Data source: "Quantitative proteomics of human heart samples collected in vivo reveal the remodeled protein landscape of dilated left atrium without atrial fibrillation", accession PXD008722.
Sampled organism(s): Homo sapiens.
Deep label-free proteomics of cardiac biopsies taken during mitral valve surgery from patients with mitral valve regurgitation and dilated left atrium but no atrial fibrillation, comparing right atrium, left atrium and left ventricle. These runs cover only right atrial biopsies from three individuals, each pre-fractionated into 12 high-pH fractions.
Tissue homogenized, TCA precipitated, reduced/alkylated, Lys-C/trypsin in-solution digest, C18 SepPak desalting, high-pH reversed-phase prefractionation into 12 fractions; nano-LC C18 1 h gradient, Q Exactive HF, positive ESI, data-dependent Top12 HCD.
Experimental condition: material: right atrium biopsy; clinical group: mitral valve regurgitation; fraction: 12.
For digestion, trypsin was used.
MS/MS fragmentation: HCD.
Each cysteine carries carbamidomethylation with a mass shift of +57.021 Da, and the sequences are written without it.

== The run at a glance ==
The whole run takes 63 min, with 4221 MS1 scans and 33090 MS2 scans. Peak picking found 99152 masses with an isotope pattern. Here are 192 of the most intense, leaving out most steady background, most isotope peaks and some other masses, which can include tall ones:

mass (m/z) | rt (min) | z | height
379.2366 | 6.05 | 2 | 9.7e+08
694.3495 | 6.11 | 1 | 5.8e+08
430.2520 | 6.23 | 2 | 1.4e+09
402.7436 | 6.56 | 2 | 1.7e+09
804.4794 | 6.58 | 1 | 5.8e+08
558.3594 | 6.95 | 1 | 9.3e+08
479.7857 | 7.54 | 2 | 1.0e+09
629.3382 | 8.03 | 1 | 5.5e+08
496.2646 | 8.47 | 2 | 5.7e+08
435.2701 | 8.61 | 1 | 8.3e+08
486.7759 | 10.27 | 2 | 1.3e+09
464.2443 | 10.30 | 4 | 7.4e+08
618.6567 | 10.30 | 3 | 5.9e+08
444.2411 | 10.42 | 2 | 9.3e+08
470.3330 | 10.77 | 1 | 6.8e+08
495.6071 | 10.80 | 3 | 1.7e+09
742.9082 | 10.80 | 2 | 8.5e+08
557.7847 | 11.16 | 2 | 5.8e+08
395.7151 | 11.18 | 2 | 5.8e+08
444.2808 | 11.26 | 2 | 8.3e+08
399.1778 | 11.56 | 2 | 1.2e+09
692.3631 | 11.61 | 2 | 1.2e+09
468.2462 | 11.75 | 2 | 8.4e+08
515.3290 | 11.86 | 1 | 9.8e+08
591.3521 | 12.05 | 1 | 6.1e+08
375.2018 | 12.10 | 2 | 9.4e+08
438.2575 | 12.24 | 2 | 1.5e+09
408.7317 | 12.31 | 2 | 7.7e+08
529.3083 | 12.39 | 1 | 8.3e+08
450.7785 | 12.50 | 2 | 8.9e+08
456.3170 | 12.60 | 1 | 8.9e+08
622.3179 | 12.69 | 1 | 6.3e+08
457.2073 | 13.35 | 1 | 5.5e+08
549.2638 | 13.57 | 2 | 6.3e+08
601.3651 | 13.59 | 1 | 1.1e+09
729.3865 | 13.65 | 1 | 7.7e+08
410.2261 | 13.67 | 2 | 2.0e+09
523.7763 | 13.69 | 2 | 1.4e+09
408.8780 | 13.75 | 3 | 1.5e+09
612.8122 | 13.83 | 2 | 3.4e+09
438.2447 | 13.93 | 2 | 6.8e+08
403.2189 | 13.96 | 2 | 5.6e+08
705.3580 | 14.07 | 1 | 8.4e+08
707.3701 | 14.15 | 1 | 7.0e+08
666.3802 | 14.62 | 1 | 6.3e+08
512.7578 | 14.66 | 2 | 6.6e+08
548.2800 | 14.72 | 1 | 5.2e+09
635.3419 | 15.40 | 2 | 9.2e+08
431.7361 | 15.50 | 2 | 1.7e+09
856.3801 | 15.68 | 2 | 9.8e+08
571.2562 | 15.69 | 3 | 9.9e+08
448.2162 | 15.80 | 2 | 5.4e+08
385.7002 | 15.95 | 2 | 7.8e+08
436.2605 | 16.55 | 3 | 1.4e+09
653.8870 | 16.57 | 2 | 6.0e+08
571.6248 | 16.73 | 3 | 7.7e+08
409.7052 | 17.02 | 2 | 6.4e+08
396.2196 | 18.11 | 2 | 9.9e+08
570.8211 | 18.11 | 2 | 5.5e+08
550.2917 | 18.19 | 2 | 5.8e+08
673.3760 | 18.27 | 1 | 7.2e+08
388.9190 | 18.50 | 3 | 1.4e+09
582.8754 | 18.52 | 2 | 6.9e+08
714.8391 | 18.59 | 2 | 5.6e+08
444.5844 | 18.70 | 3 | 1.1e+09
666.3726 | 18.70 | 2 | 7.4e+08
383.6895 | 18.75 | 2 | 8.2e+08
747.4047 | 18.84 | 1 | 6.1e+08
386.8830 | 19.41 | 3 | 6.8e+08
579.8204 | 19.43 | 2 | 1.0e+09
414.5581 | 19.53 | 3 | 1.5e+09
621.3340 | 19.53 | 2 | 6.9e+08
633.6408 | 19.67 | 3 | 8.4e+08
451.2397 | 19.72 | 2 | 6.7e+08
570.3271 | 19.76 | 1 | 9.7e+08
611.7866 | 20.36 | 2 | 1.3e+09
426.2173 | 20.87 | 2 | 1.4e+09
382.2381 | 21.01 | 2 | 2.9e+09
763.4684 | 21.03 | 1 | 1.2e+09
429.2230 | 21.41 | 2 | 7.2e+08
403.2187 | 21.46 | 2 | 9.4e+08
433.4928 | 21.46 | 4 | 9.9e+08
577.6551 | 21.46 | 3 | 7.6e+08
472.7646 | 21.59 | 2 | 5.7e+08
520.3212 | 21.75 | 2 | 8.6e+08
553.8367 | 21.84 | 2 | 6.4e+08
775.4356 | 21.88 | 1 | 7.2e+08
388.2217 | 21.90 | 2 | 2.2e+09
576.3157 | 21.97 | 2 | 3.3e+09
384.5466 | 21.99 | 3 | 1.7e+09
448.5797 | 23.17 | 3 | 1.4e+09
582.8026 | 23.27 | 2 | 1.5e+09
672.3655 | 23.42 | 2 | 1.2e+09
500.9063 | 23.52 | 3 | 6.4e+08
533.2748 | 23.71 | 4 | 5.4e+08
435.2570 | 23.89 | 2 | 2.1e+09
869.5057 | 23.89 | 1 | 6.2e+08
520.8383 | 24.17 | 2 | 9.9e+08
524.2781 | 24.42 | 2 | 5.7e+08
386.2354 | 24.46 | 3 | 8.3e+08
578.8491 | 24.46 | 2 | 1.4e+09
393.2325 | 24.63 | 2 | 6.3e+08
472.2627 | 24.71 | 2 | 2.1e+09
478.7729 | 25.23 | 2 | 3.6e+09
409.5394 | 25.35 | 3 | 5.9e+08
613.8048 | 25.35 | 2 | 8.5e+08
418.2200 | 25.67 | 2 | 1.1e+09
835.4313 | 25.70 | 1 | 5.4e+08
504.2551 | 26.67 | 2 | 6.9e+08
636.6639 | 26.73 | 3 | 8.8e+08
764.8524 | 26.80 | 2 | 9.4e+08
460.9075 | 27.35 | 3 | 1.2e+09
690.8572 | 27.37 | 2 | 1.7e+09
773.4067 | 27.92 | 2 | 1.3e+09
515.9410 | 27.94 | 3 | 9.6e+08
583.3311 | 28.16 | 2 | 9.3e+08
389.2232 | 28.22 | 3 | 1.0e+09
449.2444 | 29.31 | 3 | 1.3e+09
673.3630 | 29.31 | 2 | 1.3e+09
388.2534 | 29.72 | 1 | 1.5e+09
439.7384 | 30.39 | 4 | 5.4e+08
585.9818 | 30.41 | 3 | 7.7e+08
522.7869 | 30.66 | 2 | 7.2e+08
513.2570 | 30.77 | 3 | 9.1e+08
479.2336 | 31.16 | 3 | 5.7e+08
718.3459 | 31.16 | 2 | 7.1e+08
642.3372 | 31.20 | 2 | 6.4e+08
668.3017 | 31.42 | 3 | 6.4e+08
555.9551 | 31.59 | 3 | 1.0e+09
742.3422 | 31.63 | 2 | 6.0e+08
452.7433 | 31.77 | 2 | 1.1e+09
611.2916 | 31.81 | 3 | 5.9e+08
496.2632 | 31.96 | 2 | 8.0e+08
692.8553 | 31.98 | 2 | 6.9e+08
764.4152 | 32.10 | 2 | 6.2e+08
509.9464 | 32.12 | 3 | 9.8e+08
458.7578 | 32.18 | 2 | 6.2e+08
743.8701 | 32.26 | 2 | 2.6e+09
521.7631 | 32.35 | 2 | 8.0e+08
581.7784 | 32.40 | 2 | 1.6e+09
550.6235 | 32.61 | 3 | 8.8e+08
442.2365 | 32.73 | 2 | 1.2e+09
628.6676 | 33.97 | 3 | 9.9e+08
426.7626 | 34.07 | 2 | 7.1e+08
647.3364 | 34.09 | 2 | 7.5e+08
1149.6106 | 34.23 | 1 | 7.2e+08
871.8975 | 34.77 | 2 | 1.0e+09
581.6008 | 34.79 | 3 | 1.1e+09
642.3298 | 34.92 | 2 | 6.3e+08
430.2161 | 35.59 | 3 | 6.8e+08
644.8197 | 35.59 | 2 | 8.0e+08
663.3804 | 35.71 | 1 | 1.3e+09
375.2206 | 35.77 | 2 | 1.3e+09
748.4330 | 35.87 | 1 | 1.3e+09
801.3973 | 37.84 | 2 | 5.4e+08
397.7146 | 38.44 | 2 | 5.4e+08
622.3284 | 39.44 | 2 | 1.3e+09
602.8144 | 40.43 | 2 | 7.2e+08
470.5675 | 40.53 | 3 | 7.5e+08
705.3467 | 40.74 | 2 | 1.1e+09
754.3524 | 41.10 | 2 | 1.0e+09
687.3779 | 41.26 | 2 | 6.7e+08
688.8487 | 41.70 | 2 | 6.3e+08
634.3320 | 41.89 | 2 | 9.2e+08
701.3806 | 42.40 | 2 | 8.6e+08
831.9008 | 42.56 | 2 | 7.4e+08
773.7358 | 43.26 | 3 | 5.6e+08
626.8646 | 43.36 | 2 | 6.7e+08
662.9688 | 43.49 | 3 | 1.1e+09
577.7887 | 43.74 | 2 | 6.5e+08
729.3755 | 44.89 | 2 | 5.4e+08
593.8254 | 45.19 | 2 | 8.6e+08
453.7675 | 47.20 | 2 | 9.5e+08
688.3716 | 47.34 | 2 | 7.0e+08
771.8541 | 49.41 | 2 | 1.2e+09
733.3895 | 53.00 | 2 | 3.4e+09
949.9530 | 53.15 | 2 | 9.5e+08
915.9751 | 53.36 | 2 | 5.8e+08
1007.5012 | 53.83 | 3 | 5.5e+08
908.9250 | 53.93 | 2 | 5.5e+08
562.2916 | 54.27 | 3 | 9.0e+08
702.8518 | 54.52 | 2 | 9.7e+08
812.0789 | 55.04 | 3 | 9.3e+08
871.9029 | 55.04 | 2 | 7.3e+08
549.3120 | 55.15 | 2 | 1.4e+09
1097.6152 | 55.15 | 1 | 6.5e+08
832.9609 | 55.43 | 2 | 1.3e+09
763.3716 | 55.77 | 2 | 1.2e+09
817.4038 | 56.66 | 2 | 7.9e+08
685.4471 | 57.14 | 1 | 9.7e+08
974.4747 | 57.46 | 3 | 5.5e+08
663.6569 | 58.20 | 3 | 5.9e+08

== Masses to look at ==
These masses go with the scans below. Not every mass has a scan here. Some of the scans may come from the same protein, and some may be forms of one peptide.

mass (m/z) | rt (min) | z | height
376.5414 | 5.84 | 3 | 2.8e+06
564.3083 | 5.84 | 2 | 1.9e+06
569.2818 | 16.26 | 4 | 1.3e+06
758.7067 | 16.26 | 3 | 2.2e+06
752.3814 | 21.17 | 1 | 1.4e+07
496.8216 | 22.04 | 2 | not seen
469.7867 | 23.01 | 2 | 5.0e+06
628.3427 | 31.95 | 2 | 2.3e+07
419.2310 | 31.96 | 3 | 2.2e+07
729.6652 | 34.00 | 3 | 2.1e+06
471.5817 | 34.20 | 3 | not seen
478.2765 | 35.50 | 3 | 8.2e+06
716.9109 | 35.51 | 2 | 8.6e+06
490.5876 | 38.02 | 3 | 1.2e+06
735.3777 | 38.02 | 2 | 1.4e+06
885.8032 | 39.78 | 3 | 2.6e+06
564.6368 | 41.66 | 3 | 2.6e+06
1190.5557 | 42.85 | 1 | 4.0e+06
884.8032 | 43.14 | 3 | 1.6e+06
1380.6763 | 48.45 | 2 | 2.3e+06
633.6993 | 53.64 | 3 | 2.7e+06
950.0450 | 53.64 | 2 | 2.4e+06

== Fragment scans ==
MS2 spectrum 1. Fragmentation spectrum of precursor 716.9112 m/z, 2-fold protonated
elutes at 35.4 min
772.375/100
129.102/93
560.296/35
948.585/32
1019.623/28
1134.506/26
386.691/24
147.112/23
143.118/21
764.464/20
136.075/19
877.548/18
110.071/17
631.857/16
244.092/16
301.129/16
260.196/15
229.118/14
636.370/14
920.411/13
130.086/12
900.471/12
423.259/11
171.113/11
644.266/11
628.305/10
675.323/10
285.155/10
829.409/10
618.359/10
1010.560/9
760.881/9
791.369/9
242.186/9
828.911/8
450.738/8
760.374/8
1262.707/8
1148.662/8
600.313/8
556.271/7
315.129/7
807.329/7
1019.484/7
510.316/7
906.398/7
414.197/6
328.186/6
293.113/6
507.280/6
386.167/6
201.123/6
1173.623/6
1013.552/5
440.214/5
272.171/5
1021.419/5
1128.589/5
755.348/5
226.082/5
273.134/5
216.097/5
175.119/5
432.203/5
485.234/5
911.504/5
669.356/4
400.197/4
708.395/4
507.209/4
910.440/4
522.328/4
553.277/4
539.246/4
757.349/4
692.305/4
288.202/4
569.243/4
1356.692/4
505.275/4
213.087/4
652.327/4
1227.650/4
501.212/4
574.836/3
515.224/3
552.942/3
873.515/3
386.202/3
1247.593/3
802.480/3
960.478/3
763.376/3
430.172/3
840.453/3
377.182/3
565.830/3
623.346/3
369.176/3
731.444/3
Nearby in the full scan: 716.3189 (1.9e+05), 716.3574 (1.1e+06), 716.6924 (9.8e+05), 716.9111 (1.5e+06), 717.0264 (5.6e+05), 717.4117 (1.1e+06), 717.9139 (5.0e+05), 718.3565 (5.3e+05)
Annotated peaks:
y1 +K	147.112
y2 +L	260.196
y3 +Y	423.259
y4 +V	522.328
y5 +N	636.370
y6 +K	764.464
y7 +I	877.548
y8 +A	948.585
y9 +A	1019.623
y9²⁺	510.316
y10 +E	1148.662
y10²⁺	574.836
y11 +N	1262.707
y11²⁺	631.857
b2 +GL	171.113
b3 +N	285.155
b4 +E	414.197
b5 +A	485.234
b6 +A	556.271
b7 +I	669.356
b10 +KNV	1010.560
b11 +Y	1173.623
y1-H2O	129.102
y1-NH3	130.086
y2-H2O	242.186
y10-H2O²⁺	565.830
y11-NH3²⁺	623.346
b6-NH3	539.246
b7-NH3	652.327
a2	143.118
a4	386.202
prec-NH3²⁺	708.395
int. NEA	315.129
int. NVY	377.182
int. NEAA	386.167
int. KNVY	505.275
immonium Y	136.075
Call: GLNEAAIKNVYLK
Confidence: 99%
Not ruled out: none close
Source protein: Myomesin-1 (MYOM1, P52179)

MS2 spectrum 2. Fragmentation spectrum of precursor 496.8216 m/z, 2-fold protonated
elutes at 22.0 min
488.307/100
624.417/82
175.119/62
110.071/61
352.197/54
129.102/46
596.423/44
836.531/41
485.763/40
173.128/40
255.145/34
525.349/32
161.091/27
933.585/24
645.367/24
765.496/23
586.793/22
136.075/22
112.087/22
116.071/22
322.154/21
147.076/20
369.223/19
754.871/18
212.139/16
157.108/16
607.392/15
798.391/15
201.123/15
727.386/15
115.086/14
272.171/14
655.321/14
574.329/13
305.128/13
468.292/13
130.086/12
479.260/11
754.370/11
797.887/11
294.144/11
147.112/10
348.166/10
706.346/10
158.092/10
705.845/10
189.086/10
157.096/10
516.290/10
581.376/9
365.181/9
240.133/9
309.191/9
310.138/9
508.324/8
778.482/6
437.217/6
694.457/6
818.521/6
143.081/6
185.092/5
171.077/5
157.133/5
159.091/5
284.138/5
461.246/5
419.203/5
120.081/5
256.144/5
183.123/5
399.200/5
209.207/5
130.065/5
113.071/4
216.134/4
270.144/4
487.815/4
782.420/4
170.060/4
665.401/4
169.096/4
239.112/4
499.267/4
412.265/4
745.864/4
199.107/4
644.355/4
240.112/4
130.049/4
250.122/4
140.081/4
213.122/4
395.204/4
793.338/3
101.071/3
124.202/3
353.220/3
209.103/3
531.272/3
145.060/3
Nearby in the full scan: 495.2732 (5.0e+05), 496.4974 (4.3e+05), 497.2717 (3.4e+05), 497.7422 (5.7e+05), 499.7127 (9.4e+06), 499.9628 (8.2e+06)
Annotated peaks:
y1 +R	175.119
y2 +P	272.171
y3 +P	369.223
y4 +V	468.292
y5 +L	581.376
y6 +L	694.457
y7 +A	765.496
y8 +A	836.531
b4	412.265
b5 +L	525.349
b6 +V	624.417
b8 +PP	818.521
y1-H2O	157.108
y1-NH3	158.092
y2-NH3	255.145
y3-NH3	352.197
b5-NH3	508.324
b6-NH3	607.392
a6	596.423
prec-H2O²⁺	487.815
prec-NH3²⁺	488.307
immonium R-NH3	112.087
Call: RAALLVPPR
Confidence: 99%
Not ruled out: none close
Source protein: Plakophilin-2 (PKP2, Q99959)

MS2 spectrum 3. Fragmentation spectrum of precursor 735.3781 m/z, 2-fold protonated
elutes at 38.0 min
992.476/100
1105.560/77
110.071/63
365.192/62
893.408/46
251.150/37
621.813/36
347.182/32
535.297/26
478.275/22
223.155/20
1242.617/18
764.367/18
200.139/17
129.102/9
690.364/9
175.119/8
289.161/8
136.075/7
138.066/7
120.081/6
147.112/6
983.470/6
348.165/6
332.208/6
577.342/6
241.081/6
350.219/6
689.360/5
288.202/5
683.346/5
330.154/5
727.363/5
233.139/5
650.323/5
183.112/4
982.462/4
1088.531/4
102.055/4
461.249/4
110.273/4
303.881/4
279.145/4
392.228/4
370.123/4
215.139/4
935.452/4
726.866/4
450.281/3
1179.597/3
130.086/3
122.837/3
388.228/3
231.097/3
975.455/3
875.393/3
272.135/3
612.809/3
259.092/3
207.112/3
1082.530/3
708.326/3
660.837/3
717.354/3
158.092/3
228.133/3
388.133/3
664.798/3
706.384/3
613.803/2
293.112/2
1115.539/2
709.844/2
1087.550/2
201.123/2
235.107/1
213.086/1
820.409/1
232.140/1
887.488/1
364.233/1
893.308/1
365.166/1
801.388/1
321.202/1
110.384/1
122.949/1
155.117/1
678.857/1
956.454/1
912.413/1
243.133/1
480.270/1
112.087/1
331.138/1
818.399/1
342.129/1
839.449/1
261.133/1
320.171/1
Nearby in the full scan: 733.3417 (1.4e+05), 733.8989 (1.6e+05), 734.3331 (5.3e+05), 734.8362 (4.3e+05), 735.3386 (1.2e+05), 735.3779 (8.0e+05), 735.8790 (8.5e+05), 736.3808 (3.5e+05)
Annotated peaks:
y1 +R	175.119
y2 +G	232.140
y3 +G	289.161
y4 +V	388.228
y5 +F	535.297
y6 +D	650.323
y7 +N	764.367
y8 +E	893.408
y9 +V	992.476
y10 +L	1105.560
y11 +H	1242.617
y11²⁺	621.813
b2 +NL	228.133
b3 +H	365.192
b4 +L	478.275
b5 +V	577.342
b6 +E	706.384
b8 +ND	935.452
b9 +F	1082.530
y1-NH3	158.092
y3-NH3	272.135
y8-H2O	875.393
y9-NH3	975.455
y10-H2O	1087.550
y10-NH3	1088.531
y11-H2O²⁺	612.809
b3-H2O	347.182
b3-NH3	348.165
b4-NH3	461.249
b6-NH3	689.360
a2	200.139
a4	450.281
prec-NH3²⁺	726.866
int. LH-CO	223.155
int. LH	251.150
int. HLV	350.219
int. LHL	364.233
immonium E	102.055
immonium H	110.071
immonium R-NH3	112.087
immonium F	120.081
prec-NH3²⁺ iso1	727.363
Call: NLHLVENDFVGGR
Confidence: 99%
Not ruled out: none close
Source protein: Plakophilin-2 (PKP2, Q99959)

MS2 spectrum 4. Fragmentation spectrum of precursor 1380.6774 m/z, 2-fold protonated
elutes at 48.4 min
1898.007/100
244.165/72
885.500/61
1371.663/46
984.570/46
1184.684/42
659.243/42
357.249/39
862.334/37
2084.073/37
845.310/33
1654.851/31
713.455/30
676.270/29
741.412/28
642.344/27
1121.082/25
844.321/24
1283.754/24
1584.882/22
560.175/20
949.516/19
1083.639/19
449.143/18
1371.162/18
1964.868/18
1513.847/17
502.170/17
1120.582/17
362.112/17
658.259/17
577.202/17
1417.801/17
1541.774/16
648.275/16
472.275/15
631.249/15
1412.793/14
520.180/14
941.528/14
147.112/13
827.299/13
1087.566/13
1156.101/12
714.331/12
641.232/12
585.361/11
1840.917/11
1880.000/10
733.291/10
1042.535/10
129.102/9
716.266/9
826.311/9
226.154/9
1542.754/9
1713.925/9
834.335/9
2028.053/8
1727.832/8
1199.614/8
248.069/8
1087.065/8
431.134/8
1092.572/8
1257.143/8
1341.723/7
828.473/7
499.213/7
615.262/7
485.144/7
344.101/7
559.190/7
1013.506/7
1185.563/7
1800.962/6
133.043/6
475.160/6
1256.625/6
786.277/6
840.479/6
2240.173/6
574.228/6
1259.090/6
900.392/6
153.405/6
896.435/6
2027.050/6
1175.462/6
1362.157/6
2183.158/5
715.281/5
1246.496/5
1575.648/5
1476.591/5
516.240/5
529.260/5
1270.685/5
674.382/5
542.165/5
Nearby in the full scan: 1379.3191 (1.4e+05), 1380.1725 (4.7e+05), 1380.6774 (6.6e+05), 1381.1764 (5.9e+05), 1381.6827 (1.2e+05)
Annotated peaks:
y1 +K	147.112
y2 +P	244.165
y3 +I	357.249
y4 +D	472.275
y5 +L	585.361
y6 +K	713.455
y7 +D	828.473
y8 +G	885.500
y9 +V	984.570
y10 +V	1083.639
y11 +T	1184.684
y12 +V	1283.754
y13 +E	1412.793
y14 +T	1513.847
y15 +A	1584.882
y16 +E	1713.925
y17 +S	1800.962
y18 +P	1898.007
y18²⁺	949.516
y19 +E	2027.050
y20 +G	2084.073
y20²⁺	1042.535
y22 +GV	2240.173
y22²⁺	1120.582
y23²⁺ +A	1156.101
y24²⁺ +S	1199.614
b2 +CS	248.069
b3 +N	362.112
b4 +S	449.143
b5 +A	520.180
b6 +G	577.202
b7 +V	676.270
b8 +G	733.291
b9 +E	862.334
b12 +PSE	1175.462
b13 +A	1246.496
b15 +TE	1476.591
b16 +V	1575.648
y1-H2O	129.102
y2-H2O	226.154
y18-H2O	1880.000
b3-H2O	344.101
b4-H2O	431.134
b5-H2O	502.170
b6-H2O	559.190
b6-NH3	560.175
b7-H2O	658.259
b7-NH3	659.243
b8-H2O	715.281
b8-NH3	716.266
b9-H2O	844.321
b9-NH3	845.310
a1	133.043
a7	648.275
a9	834.335
prec-H2O²⁺	1371.162
prec-NH3²⁺	1371.663
int. PSEATE	615.262
y22²⁺ iso1	1121.082
y19 iso1	2028.053
Call: CSNSAGVGEPSEATEVTVVGDKLDIPK as its M+1 isotope
Confidence: 99%
Not ruled out: none close
Source protein: Myomesin-1 (MYOM1, P52179)

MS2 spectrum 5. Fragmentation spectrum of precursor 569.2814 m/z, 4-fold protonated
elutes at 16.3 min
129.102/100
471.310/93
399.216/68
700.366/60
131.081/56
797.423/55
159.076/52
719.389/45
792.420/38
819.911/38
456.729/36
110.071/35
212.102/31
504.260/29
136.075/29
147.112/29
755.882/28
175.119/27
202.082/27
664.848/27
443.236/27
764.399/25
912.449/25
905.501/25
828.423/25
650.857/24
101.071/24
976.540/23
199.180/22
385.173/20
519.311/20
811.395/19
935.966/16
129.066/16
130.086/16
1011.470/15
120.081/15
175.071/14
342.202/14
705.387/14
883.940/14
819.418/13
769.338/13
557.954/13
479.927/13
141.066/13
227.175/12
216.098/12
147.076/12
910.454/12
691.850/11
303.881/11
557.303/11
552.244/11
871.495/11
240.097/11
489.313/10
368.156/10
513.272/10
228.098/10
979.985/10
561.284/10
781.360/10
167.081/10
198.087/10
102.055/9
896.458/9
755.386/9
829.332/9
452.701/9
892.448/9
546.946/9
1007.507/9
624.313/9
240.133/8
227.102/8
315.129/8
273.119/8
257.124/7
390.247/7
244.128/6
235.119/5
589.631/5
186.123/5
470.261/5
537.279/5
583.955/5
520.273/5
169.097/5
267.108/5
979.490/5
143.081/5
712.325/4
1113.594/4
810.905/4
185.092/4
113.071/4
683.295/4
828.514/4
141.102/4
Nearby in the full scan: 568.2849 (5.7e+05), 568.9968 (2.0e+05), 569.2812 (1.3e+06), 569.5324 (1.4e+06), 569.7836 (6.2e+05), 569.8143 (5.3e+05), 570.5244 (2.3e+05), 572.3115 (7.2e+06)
Annotated peaks:
y1 +K	147.112
y3 +SR	390.247
y4 +V	489.313
y6 +SE	705.387
y7 +S	792.420
y8 +L	905.501
y9 +A	976.540
y10 +H	1113.594
y10²⁺	557.303
y12²⁺ +SQ	664.848
y13²⁺ +A	700.366
y14²⁺ +Q	764.399
y15²⁺ +Q	828.423
y16²⁺ +Q	892.448
y17²⁺ +S	935.966
y17³⁺	624.313
y18²⁺ +S	979.490
b2 +AS	159.076
y1-H2O	129.102
y1-NH3	130.086
y13-NH3²⁺	691.850
y14-H2O²⁺	755.386
y14-NH3²⁺	755.882
y15-H2O²⁺	819.418
y15-NH3²⁺	819.911
y16-NH3²⁺	883.940
b2-H2O	141.066
b3-H2O	212.102
a2	131.081
int. SS-CO	147.076
int. SS	175.071
int. SQ-H2O	198.087
int. SQ	216.098
int. QQ	257.124
immonium Q	101.071
immonium E	102.055
immonium H	110.071
y18²⁺ iso1	979.985
Call: ASASSSQQQASQHALSSEVSRK
Confidence: 99%
Not ruled out: none close
Source protein: Myomesin-1 (MYOM1, P52179)

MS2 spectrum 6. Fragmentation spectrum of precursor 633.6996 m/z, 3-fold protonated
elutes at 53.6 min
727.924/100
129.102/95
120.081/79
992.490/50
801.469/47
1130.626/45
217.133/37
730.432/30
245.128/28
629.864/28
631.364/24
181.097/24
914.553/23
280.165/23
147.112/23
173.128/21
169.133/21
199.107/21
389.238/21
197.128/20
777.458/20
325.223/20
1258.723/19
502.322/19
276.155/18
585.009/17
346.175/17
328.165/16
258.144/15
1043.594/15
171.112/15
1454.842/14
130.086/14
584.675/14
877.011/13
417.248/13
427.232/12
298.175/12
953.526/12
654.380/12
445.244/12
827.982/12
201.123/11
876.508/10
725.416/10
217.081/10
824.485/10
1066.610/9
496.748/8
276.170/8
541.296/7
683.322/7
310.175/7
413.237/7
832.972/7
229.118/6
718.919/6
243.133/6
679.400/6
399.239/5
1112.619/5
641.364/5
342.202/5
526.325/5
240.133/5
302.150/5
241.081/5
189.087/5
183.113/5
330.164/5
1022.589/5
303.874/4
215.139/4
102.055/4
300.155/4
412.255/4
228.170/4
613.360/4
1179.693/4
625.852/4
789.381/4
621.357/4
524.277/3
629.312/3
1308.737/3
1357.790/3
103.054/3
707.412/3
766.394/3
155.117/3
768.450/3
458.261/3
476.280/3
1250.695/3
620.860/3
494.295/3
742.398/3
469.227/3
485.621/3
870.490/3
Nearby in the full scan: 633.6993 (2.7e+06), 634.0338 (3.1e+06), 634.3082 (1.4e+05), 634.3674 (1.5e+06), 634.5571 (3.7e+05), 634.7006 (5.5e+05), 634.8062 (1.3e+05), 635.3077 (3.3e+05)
Annotated peaks:
y1 +K	147.112
y2 +E	276.155
y3 +L	389.238
y4 +I	502.322
y5 +E	631.364
y6 +V	730.432
y7 +A	801.469
y8 +L	914.553
y9 +E	1043.594
y10 +S	1130.626
y11 +K	1258.723
y11²⁺	629.864
y12 +V	1357.790
y12²⁺	679.400
y13 +P	1454.842
y13²⁺	727.924
y14²⁺ +V	777.458
y15²⁺ +T	827.982
y16²⁺ +P	876.508
y16³⁺	584.675
b2 +FP	245.128
b3 +T	346.175
b4 +V	445.244
b6 +PV	641.364
y1-H2O	129.102
y1-NH3	130.086
y2-H2O	258.144
y10-H2O	1112.619
y11-H2O²⁺	620.860
y11-NH3²⁺	621.357
y13-H2O²⁺	718.919
y14-H2O²⁺	768.450
b3-H2O	328.165
b4-H2O	427.232
b10-NH3²⁺	541.296
a2	217.133
a4	417.248
int. VP-CO	169.133
int. AV	171.112
int. TV-CO	173.128
int. PT-H2O	181.097
int. TV-H2O	183.113
int. SE-CO	189.087
int. VP	197.128
int. PT	199.107
int. TV	201.123
int. EL-CO	215.139
int. SE	217.081
int. VK	228.170
int. VE	229.118
int. EL	243.133
int. PTV-H2O	280.165
int. PTV	298.175
int. AVE	300.155
int. PVK	325.223
int. SEL	330.164
int. VEI	342.202
int. PVKS	412.255
int. ELAV	413.237
int. KSEL	458.261
int. PTVPV	494.295
int. PVKSEL	654.380
immonium E	102.055
immonium F	120.081
y16³⁺ iso1	585.009
y16²⁺ iso1	877.011
Call: FPTVPVKSELAVEILEK
Confidence: 99%
Not ruled out: none close
Source protein: Myomesin-1 (MYOM1, P52179)

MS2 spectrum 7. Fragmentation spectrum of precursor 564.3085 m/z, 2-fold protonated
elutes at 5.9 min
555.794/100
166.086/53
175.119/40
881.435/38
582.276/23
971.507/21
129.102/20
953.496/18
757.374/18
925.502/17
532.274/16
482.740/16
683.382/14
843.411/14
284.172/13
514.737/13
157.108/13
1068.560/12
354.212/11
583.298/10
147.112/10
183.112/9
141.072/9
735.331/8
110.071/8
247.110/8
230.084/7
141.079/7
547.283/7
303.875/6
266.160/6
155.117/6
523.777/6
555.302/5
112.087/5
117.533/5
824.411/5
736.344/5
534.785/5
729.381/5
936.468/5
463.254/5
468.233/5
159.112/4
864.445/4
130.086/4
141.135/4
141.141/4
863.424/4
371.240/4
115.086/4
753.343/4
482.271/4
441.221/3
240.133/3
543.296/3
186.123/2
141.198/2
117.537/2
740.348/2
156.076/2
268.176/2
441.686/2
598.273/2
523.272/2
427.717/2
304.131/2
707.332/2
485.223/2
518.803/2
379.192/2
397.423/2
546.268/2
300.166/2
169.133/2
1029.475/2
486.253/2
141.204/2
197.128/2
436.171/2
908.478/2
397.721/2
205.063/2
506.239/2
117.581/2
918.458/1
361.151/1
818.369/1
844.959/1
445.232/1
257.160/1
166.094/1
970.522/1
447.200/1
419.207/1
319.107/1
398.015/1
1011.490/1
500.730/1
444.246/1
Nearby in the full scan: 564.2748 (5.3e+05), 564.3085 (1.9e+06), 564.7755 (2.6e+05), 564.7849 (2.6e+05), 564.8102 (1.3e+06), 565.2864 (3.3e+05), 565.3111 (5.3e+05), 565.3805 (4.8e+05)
Annotated peaks:
y1 +R	175.119
y3 +PV	371.240
y6 +PSQ	683.382
y7 +C	843.411
y8 +K	971.507
y8²⁺	486.253
b3 +RKC	445.232
b6 +PSQ	757.374
b6²⁺	379.192
b7²⁺ +P	427.717
b8 +V	953.496
y1-H2O	157.108
y2-NH3	257.160
y3-NH3	354.212
y4-NH3	482.271
b2-NH3	268.176
b6-NH3	740.348
b7-NH3²⁺	419.207
b8-NH3	936.468
a6	729.381
a8	925.502
prec-H2O²⁺	555.302
prec-NH3²⁺	555.794
immonium R-NH3	112.087
Call: RKCPSQPVR
Confidence: 99%
Not ruled out: none close
Source protein: Procollagen C-endopeptidase enhancer 1 (PCOLCE, Q15113)

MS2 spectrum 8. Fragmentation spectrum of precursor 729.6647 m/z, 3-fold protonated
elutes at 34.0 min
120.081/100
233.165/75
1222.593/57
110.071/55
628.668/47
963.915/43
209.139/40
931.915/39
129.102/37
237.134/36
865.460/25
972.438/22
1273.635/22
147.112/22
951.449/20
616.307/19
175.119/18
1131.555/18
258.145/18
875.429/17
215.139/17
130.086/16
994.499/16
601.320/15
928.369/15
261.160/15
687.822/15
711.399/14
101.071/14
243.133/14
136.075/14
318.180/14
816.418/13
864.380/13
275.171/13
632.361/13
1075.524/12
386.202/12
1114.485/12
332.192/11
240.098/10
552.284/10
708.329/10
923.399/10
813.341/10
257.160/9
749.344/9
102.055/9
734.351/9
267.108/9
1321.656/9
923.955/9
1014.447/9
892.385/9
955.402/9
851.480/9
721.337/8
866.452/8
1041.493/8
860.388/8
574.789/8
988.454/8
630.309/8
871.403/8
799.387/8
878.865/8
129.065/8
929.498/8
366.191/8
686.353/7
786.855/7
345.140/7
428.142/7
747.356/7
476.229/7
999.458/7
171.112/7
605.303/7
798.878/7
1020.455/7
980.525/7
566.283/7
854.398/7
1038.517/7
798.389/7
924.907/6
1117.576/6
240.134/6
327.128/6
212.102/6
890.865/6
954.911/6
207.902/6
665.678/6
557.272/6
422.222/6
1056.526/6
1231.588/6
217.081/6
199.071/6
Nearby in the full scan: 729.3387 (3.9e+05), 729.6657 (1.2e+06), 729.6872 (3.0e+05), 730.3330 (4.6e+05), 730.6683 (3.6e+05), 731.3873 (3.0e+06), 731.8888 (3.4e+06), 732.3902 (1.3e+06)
Annotated peaks:
y1 +K	147.112
y2 +Q	275.171
y6	813.341
y7 +D	928.369
y13²⁺	878.865
y15²⁺ +GL	963.915
y16²⁺ +L	1020.455
b2 +FL	261.160
b3 +G	318.180
b7	865.460
b8 +E	994.499
b9 +H	1131.555
b9²⁺	566.283
b10²⁺ +Q	630.309
b11²⁺ +D	687.822
b14²⁺ +FM[Oxidation]D	892.385
y1-H2O	129.102
y1-NH3	130.086
y2-H2O	257.160
y2-NH3	258.145
y3-H2O	386.202
y6-CH4SO	749.344
y15-CH4SO²⁺	931.915
y15-H2O²⁺	954.911
y15-NH3²⁺	955.402
y16-CH4SO²⁺	988.454
b9-H2O²⁺	557.272
a2	233.165
prec-CH4SO³⁺	708.329
immonium Q	101.071
immonium E	102.055
immonium H	110.071
immonium F	120.081
immonium Y	136.075
Call: FLGLYRDEHQDFM[Oxidation]DEQK
Confidence: 99%
Not ruled out: none close
Source protein: Small ribosomal subunit protein mS33 (MRPS33, Q9Y291)

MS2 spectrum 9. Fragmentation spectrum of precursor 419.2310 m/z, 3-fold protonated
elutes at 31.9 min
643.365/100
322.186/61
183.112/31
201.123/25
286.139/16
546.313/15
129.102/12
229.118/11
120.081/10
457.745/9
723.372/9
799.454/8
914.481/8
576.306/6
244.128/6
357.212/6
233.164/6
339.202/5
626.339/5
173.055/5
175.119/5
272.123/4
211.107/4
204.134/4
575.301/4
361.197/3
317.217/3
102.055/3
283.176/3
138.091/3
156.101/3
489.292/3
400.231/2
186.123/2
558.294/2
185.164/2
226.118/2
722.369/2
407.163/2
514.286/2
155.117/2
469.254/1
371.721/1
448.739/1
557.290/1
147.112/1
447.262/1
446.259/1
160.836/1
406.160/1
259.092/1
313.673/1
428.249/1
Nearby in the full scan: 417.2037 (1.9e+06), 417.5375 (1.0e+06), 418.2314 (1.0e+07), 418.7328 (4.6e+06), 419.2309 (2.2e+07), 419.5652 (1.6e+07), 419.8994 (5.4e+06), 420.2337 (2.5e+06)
Annotated peaks:
y1 +R	175.119
y2 +W	361.197
y3 +K	489.292
y4 +G	546.313
y5 +P	643.365
y5²⁺	322.186
y6²⁺ +V	371.721
y7 +G	799.454
y7²⁺	400.231
y8 +D	914.481
y8²⁺	457.745
y9²⁺ +I	514.286
b2 +EV	229.118
y5-NH3	626.339
y5-NH3²⁺	313.673
y8-H2O²⁺	448.739
b2-H2O	211.107
a1	102.055
a2	201.123
int. DG	173.055
int. GK	186.123
int. DGV	272.123
int. PGK	283.176
int. IDG	286.139
int. PGKW	469.254
Call: EVIDGVPGKWR
Confidence: 99%
Not ruled out: none close
Source protein: Myomesin-1 (MYOM1, P52179)
Probable second peptide in the scan: LFEELGK, charge 2, m/z 418.23; its peaks: y1 147.112, y2 204.134, y3 317.217, y4 446.259, y5 575.301, y6 722.369

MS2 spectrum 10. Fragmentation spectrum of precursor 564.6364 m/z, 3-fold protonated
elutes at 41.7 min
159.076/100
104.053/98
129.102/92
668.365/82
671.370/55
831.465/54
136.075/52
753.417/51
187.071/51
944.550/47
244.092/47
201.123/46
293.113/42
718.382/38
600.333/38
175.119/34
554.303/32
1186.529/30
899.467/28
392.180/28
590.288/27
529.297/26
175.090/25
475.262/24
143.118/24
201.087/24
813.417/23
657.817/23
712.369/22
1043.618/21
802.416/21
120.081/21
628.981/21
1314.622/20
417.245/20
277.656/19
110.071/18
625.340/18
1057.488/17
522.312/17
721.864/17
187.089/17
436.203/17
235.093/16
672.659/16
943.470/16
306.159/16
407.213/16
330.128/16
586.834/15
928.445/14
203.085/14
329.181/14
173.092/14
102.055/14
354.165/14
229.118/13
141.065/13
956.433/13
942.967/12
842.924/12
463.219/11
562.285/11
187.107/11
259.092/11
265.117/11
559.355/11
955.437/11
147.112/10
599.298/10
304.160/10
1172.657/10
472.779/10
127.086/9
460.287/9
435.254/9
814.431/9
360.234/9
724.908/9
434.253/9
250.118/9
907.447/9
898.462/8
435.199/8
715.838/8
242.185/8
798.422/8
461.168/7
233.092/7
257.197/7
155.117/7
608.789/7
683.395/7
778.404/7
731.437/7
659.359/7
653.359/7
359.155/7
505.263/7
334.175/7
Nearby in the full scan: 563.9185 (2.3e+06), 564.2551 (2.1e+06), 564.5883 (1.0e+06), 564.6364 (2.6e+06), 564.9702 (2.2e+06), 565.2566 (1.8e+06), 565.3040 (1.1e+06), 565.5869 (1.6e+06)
Annotated peaks:
y1 +K	147.112
y3 +RG	360.234
y4 +D	475.262
y5 +D	590.288
y6 +K	718.382
y7 +L	831.465
y8 +I	944.550
y8²⁺	472.779
y9 +V	1043.618
y9²⁺	522.312
y10 +E	1172.657
y10²⁺	586.834
y11²⁺ +Y	668.365
y12²⁺ +I	724.908
y13²⁺ +G	753.417
b2 +DA	187.071
b3 +G	244.092
y1-H2O	129.102
y2-NH3	187.107
y11-H2O²⁺	659.359
a2	159.076
int. GIY	334.175
int. KDD	359.155
int. YEV	392.180
int. GIYE	463.219
int. IYEV	505.263
immonium E	102.055
immonium Y	136.075
Call: DAGIYEVILKDDRGK
Confidence: 99%
Not ruled out: none close
Source protein: Myomesin-1 (MYOM1, P52179)

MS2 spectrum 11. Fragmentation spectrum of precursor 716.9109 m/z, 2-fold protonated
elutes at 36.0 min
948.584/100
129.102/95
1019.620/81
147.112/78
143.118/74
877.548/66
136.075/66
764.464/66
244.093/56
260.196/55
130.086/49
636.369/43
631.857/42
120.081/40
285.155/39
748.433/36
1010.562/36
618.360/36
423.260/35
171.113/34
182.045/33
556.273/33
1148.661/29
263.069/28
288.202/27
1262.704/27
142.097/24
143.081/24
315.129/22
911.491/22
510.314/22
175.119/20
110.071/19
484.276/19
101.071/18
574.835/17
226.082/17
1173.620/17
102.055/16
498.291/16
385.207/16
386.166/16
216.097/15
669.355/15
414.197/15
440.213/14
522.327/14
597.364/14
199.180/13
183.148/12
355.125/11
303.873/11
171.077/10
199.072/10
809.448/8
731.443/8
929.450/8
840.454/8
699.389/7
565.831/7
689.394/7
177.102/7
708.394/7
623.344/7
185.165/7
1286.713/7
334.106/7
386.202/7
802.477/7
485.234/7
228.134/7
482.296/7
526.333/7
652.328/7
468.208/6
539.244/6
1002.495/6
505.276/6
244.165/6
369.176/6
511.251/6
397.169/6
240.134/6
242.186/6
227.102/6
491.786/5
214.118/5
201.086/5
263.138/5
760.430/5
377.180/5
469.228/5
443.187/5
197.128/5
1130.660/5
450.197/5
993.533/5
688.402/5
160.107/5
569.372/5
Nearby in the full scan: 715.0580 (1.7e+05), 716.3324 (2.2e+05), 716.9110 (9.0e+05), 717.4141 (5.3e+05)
The same precursor as scan 1. Recurring here: scan 1's y7, y8, y9, y9²⁺, y10, y10²⁺, y11 and y11²⁺.
Annotated peaks:
y1 +K	147.112
y2 +L	260.196
y3 +Y	423.260
y4 +V	522.327
y5 +N	636.369
y6 +K	764.464
y7 +I	877.548
y8 +A	948.584
y9 +A	1019.620
y9²⁺	510.314
y10 +E	1148.661
y10²⁺	574.835
y11 +N	1262.704
y11²⁺	631.857
y12²⁺ +L	688.402
b2 +GL	171.113
b3 +N	285.155
b4 +E	414.197
b5 +A	485.234
b6 +A	556.273
b7 +I	669.355
b9 +KN	911.491
b10 +V	1010.562
b11 +Y	1173.620
b12 +L	1286.713
y1-H2O	129.102
y1-NH3	130.086
y2-H2O	242.186
y10-H2O	1130.660
y10-H2O²⁺	565.831
y11-NH3²⁺	623.344
b4-NH3	397.169
b5-NH3	468.208
b6-NH3	539.244
b7-NH3	652.328
b10-NH3	993.533
a2	143.118
a4	386.202
prec-NH3²⁺	708.394
int. AA	143.081
int. EA	201.086
int. NV	214.118
int. NE-CO	216.097
int. NE-H2O	226.082
int. LN	228.134
int. NE	244.093
int. VY	263.138
int. NEA	315.129
int. NVY	377.180
int. EAAI	385.207
int. NEAA	386.166
int. KNVY	505.276
immonium E	102.055
immonium Y	136.075
Call: GLNEAAIKNVYLK
Confidence: 99%
Not ruled out: none close
Source protein: Myomesin-1 (MYOM1, P52179)

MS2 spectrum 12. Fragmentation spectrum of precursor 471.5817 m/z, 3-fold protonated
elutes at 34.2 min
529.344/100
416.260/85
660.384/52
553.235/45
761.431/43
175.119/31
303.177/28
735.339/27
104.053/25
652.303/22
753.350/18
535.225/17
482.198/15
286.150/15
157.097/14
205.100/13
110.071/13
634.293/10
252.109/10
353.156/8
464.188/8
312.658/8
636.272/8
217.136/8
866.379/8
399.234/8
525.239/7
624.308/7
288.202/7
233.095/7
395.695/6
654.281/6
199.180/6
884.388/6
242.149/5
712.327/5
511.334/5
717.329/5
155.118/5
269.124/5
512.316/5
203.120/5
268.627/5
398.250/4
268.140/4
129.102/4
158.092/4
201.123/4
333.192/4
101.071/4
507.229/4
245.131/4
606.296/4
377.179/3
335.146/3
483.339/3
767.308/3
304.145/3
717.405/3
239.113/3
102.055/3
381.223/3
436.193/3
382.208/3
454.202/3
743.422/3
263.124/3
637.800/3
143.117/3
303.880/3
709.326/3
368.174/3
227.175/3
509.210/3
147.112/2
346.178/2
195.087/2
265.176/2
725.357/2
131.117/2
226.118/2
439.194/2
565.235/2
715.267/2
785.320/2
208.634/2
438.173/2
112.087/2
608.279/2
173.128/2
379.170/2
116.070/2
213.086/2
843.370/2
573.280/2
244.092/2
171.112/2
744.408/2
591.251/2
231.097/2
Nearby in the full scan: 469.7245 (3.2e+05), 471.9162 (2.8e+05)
Annotated peaks:
y1 +R	175.119
y2 +Q	303.177
y3 +L	416.260
y3²⁺	208.634
y4 +L	529.344
y4²⁺	265.176
y5 +M	660.384
y6 +T	761.431
y6²⁺	381.223
b3 +GGH	252.109
b4 +T	353.156
b5 +E	482.198
b6 +A	553.235
b7 +V	652.303
b8 +T	753.350
b8²⁺	377.179
b9 +M	884.388
y1-NH3	158.092
y2-NH3	286.150
y3-H2O	398.250
y3-NH3	399.234
y4-H2O	511.334
y4-NH3	512.316
y6-H2O	743.422
y6-NH3	744.408
b4-H2O	335.146
b5-H2O	464.188
b6-H2O	535.225
b7-H2O	634.293
b8-H2O	735.339
b8-H2O²⁺	368.174
b9-H2O	866.379
a5	454.202
a6	525.239
a7	624.308
a8	725.357
int. AV-CO	143.117
int. AV	171.112
int. VT-CO	173.128
int. GH	195.087
int. LL-CO	199.180
int. VT	201.123
int. TM-CO	205.100
int. TE-H2O	213.086
int. ML-CO	217.136
int. LL	227.175
int. TE	231.097
int. TM	233.095
int. HT	239.113
int. LQ	242.149
int. ML	245.131
int. TML	346.178
int. HTEA	439.194
immonium Q	101.071
immonium E	102.055
immonium M	104.053
immonium H	110.071
immonium R-NH3	112.087
Call: GGHTEAVTMLLQR
Confidence: 99%
Not ruled out: none close
Source protein: 60 kDa lysophospholipase (ASPG, Q86U10)

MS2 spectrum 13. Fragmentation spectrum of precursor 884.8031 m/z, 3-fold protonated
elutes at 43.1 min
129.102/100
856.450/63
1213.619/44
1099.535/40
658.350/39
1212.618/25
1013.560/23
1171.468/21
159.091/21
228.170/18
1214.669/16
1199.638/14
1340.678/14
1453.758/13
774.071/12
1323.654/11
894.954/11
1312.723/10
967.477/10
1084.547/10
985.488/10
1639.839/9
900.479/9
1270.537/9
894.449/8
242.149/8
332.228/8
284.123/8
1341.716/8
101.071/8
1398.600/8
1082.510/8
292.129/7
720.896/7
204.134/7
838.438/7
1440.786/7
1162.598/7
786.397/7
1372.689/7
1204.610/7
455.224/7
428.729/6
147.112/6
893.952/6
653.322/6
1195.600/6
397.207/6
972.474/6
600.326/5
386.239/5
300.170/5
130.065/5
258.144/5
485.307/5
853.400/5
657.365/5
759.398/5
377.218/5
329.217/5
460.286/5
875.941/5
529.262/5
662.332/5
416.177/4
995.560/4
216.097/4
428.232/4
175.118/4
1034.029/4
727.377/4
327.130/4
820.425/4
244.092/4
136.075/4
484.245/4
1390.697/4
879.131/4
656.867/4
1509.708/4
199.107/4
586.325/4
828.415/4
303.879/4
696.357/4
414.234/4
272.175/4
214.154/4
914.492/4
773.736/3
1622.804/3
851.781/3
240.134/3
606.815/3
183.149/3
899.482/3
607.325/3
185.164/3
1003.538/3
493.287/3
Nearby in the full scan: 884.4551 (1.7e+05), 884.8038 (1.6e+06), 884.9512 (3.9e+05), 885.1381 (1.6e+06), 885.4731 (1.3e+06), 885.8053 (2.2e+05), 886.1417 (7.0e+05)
Annotated peaks:
y1 +K	147.112
y2 +G	204.134
y3 +K	332.228
y6 +PND	658.350
y7 +T	759.398
y8 +P	856.450
y8²⁺	428.729
y9 +E	985.488
y10 +N	1099.535
y11 +I	1212.618
y11²⁺	606.815
y12 +Q	1340.678
y13 +L	1453.758
y13²⁺	727.377
y14 +W	1639.839
y14²⁺	820.425
y18²⁺	1034.029
y19²⁺ +T	1084.547
y21²⁺ +GV	1162.598
y23³⁺ +KT	851.781
b2 +VK	228.170
b3 +T	329.217
b4 +G	386.239
b5 +V	485.307
b9	900.479
b10 +I	1013.560
b11 +W	1199.638
b11²⁺	600.326
b12 +L	1312.723
b12²⁺	656.867
b13 +Q	1440.786
b13²⁺	720.896
y1-H2O	129.102
y8-H2O	838.438
y9-H2O	967.477
y9-H2O²⁺	484.245
y10-NH3	1082.510
y11-NH3	1195.600
y12-NH3	1323.654
y12-NH3²⁺	662.332
y14-NH3	1622.804
y22-NH3²⁺	1204.610
prec-NH3³⁺	879.131
int. PT	199.107
int. QI-CO	214.154
int. NE-CO	216.097
int. TGV-H2O	240.134
int. QI	242.149
int. NE	244.092
int. TGV	258.144
int. IW-CO	272.175
int. IW	300.170
int. PND	327.130
int. TGEQ	416.177
int. PNDK	455.224
int. PTPNDK	653.322
immonium Q	101.071
immonium W	159.091
b12²⁺ iso1	657.365
Call: VKTGVTGEQIWLQINEPTPNDKGK
Confidence: 99%
Not ruled out: none close
Source protein: Myomesin-1 (MYOM1, P52179)

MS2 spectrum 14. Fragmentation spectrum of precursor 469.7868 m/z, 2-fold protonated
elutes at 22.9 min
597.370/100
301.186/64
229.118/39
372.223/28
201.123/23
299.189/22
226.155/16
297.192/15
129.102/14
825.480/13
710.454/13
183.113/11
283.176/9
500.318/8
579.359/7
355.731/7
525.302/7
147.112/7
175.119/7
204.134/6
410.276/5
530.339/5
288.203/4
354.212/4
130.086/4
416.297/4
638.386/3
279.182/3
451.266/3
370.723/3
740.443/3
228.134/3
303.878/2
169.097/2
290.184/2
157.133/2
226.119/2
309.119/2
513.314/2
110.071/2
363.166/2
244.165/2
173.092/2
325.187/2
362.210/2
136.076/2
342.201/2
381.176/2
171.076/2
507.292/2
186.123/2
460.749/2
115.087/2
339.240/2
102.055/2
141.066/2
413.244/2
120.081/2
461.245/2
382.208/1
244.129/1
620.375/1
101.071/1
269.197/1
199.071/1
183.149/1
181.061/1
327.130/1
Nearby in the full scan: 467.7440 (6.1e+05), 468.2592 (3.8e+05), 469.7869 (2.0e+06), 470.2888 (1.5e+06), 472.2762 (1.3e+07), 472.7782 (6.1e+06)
Annotated peaks:
y1 +K	147.112
y2 +G	204.134
y3 +P	301.186
y4 +A	372.223
y5 +K	500.318
y6 +P	597.370
y6²⁺	299.189
y7 +I	710.454
y7²⁺	355.731
y8 +D	825.480
y8²⁺	413.244
b2 +LD	229.118
b3 +I	342.201
b6 +PKA	638.386
y1-H2O	129.102
y1-NH3	130.086
y2-H2O	186.123
y3-H2O	283.176
y4-H2O	354.212
b6-H2O	620.375
a2	201.123
int. AP	169.097
int. APG	226.119
int. PK	226.155
int. PKA	297.192
int. IPK	339.240
int. IPKA	410.276
int. PKAPG	451.266
Call: LDIPKAPGK
Confidence: 99%
Not ruled out: none close
Source protein: Myomesin-1 (MYOM1, P52179)

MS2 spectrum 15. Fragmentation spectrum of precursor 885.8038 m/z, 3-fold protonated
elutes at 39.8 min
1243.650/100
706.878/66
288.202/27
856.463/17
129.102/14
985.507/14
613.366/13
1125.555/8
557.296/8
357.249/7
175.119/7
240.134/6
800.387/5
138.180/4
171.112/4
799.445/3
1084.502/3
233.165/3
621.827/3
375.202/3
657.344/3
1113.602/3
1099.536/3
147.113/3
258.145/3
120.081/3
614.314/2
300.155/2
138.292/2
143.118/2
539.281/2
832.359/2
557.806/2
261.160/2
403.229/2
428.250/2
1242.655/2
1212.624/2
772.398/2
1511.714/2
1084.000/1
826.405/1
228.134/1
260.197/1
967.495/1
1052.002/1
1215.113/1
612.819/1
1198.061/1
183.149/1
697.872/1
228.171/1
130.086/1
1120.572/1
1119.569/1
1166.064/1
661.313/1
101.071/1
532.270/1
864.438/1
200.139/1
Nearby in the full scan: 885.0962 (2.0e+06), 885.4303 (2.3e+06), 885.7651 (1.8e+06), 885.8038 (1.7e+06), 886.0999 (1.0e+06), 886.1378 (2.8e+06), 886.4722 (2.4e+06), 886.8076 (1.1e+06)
Annotated peaks:
y1 +K	147.113
y8	856.463
y9 +E	985.507
y10 +N	1099.536
y11 +I	1212.624
b2 +VK	228.171
y1-H2O	129.102
y1-NH3	130.086
y9-H2O	967.495
immonium Q	101.071
Call: VKTGVTGEQIWLQINEPTPNDKGK as its M+3 isotope
Confidence: 70%
Not ruled out: VKTGVTGEQ[Deamidated]IWLQINEPTPNDKGK as its M+2 isotope (10%); VKTGVTGEQIWLQ[Deamidated]INEPTPNDKGK as its M+2 isotope (10%)
The extra dalton could be deamidation or an isotope peak.
Source protein: Myomesin-1 (MYOM1, P52179)

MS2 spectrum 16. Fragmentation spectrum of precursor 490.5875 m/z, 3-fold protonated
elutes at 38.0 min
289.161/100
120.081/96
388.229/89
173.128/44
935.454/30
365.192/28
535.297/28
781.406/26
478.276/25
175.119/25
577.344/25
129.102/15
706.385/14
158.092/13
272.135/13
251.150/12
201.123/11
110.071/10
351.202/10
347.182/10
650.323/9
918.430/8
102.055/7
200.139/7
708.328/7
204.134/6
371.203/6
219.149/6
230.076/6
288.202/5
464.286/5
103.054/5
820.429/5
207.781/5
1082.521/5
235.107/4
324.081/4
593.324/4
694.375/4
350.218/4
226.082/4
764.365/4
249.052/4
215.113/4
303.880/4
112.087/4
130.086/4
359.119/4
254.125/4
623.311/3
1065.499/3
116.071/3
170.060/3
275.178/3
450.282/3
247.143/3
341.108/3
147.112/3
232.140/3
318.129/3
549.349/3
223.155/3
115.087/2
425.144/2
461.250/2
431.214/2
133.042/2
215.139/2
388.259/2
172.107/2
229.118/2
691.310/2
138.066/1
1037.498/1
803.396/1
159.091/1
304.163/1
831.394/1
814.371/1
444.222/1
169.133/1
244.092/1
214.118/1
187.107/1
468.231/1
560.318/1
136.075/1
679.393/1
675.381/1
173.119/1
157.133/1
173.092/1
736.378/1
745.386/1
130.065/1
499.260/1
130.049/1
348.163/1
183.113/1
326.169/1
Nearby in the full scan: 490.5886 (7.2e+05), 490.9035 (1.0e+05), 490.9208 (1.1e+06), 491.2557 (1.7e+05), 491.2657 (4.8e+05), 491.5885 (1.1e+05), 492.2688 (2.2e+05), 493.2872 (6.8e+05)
Same neutral mass as scan 3, in a different charge state and at about the same time. Recurring here: scan 3's b9, y1, y2, y3, y4, y5, y6 and y7.
Annotated peaks:
y1 +R	175.119
y2 +G	232.140
y3 +G	289.161
y4 +V	388.229
y5 +F	535.297
y6 +D	650.323
y7 +N	764.365
b3 +NLH	365.192
b4 +L	478.276
b5 +V	577.344
b6 +E	706.385
b7 +N	820.429
b8 +D	935.454
b8²⁺	468.231
b9 +F	1082.521
y1-NH3	158.092
y2-NH3	215.113
y3-NH3	272.135
y4-NH3	371.203
b3-H2O	347.182
b3-NH3	348.163
b4-NH3	461.250
b5-NH3	560.318
b7-NH3	803.396
b8-NH3	918.430
b9-NH3	1065.499
a2	200.139
a4	450.282
a5	549.349
int. VE-CO	201.123
int. VGG	214.118
int. FV-CO	219.149
int. LH-CO	223.155
int. EN-H2O	226.082
int. VE	229.118
int. ND	230.076
int. EN	244.092
int. FV	247.143
int. LH	251.150
int. FVG	304.163
int. END-H2O	341.108
int. HLV	350.218
int. END	359.119
immonium E	102.055
immonium H	110.071
immonium R-NH3	112.087
immonium F	120.081
Call: NLHLVENDFVGGR
Confidence: 99%
Not ruled out: none close
Source protein: Plakophilin-2 (PKP2, Q99959)

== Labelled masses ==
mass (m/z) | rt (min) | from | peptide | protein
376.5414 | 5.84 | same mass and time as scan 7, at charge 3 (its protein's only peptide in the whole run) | RKCPSQPVR | PCOLCE (rests on one peptide)
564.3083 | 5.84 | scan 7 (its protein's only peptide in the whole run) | RKCPSQPVR | PCOLCE (rests on one peptide)
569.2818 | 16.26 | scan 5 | ASASSSQQQASQHALSSEVSRK | MYOM1
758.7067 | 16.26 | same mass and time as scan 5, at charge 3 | ASASSSQQQASQHALSSEVSRK | MYOM1
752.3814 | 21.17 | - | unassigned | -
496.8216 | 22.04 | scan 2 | RAALLVPPR | PKP2
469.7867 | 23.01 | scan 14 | LDIPKAPGK | MYOM1
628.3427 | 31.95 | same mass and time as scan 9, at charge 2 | EVIDGVPGKWR | MYOM1
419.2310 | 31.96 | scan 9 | EVIDGVPGKWR | MYOM1
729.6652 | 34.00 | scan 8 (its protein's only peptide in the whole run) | FLGLYRDEHQDFM[Oxidation]DEQK | MRPS33 (rests on one peptide)
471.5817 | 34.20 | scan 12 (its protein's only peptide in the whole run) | GGHTEAVTMLLQR | ASPG (rests on one peptide)
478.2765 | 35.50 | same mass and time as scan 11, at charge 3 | GLNEAAIKNVYLK | MYOM1
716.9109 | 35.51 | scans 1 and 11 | GLNEAAIKNVYLK | MYOM1
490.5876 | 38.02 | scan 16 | NLHLVENDFVGGR | PKP2
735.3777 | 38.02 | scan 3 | NLHLVENDFVGGR | PKP2
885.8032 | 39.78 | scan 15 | VKTGVTGEQIWLQINEPTPNDKGK as its M+3 isotope (uncertain) | MYOM1
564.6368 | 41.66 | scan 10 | DAGIYEVILKDDRGK | MYOM1
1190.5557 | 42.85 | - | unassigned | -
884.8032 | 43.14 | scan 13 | VKTGVTGEQIWLQINEPTPNDKGK | MYOM1
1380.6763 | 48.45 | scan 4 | CSNSAGVGEPSEATEVTVVGDKLDIPK as its M+1 isotope | MYOM1
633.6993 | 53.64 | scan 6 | FPTVPVKSELAVEILEK | MYOM1
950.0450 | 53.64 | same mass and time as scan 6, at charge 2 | FPTVPVKSELAVEILEK | MYOM1

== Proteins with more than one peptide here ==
- Scans 1, 4, 5, 6, 9, 10, 11, 13, 14 and 15: 8 peptides of Myomesin-1 (MYOM1, P52179). These scans cover residues 64-85, 714-744, 974-984, 1089-1101, 1241-1257, 1422-1436 and 1505-1528 of its 1685 residues.
- Scans 2, 3 and 16: 2 peptides of Plakophilin-2 (PKP2, Q99959). These scans cover residues 89-101 and 185-193 of its 881 residues.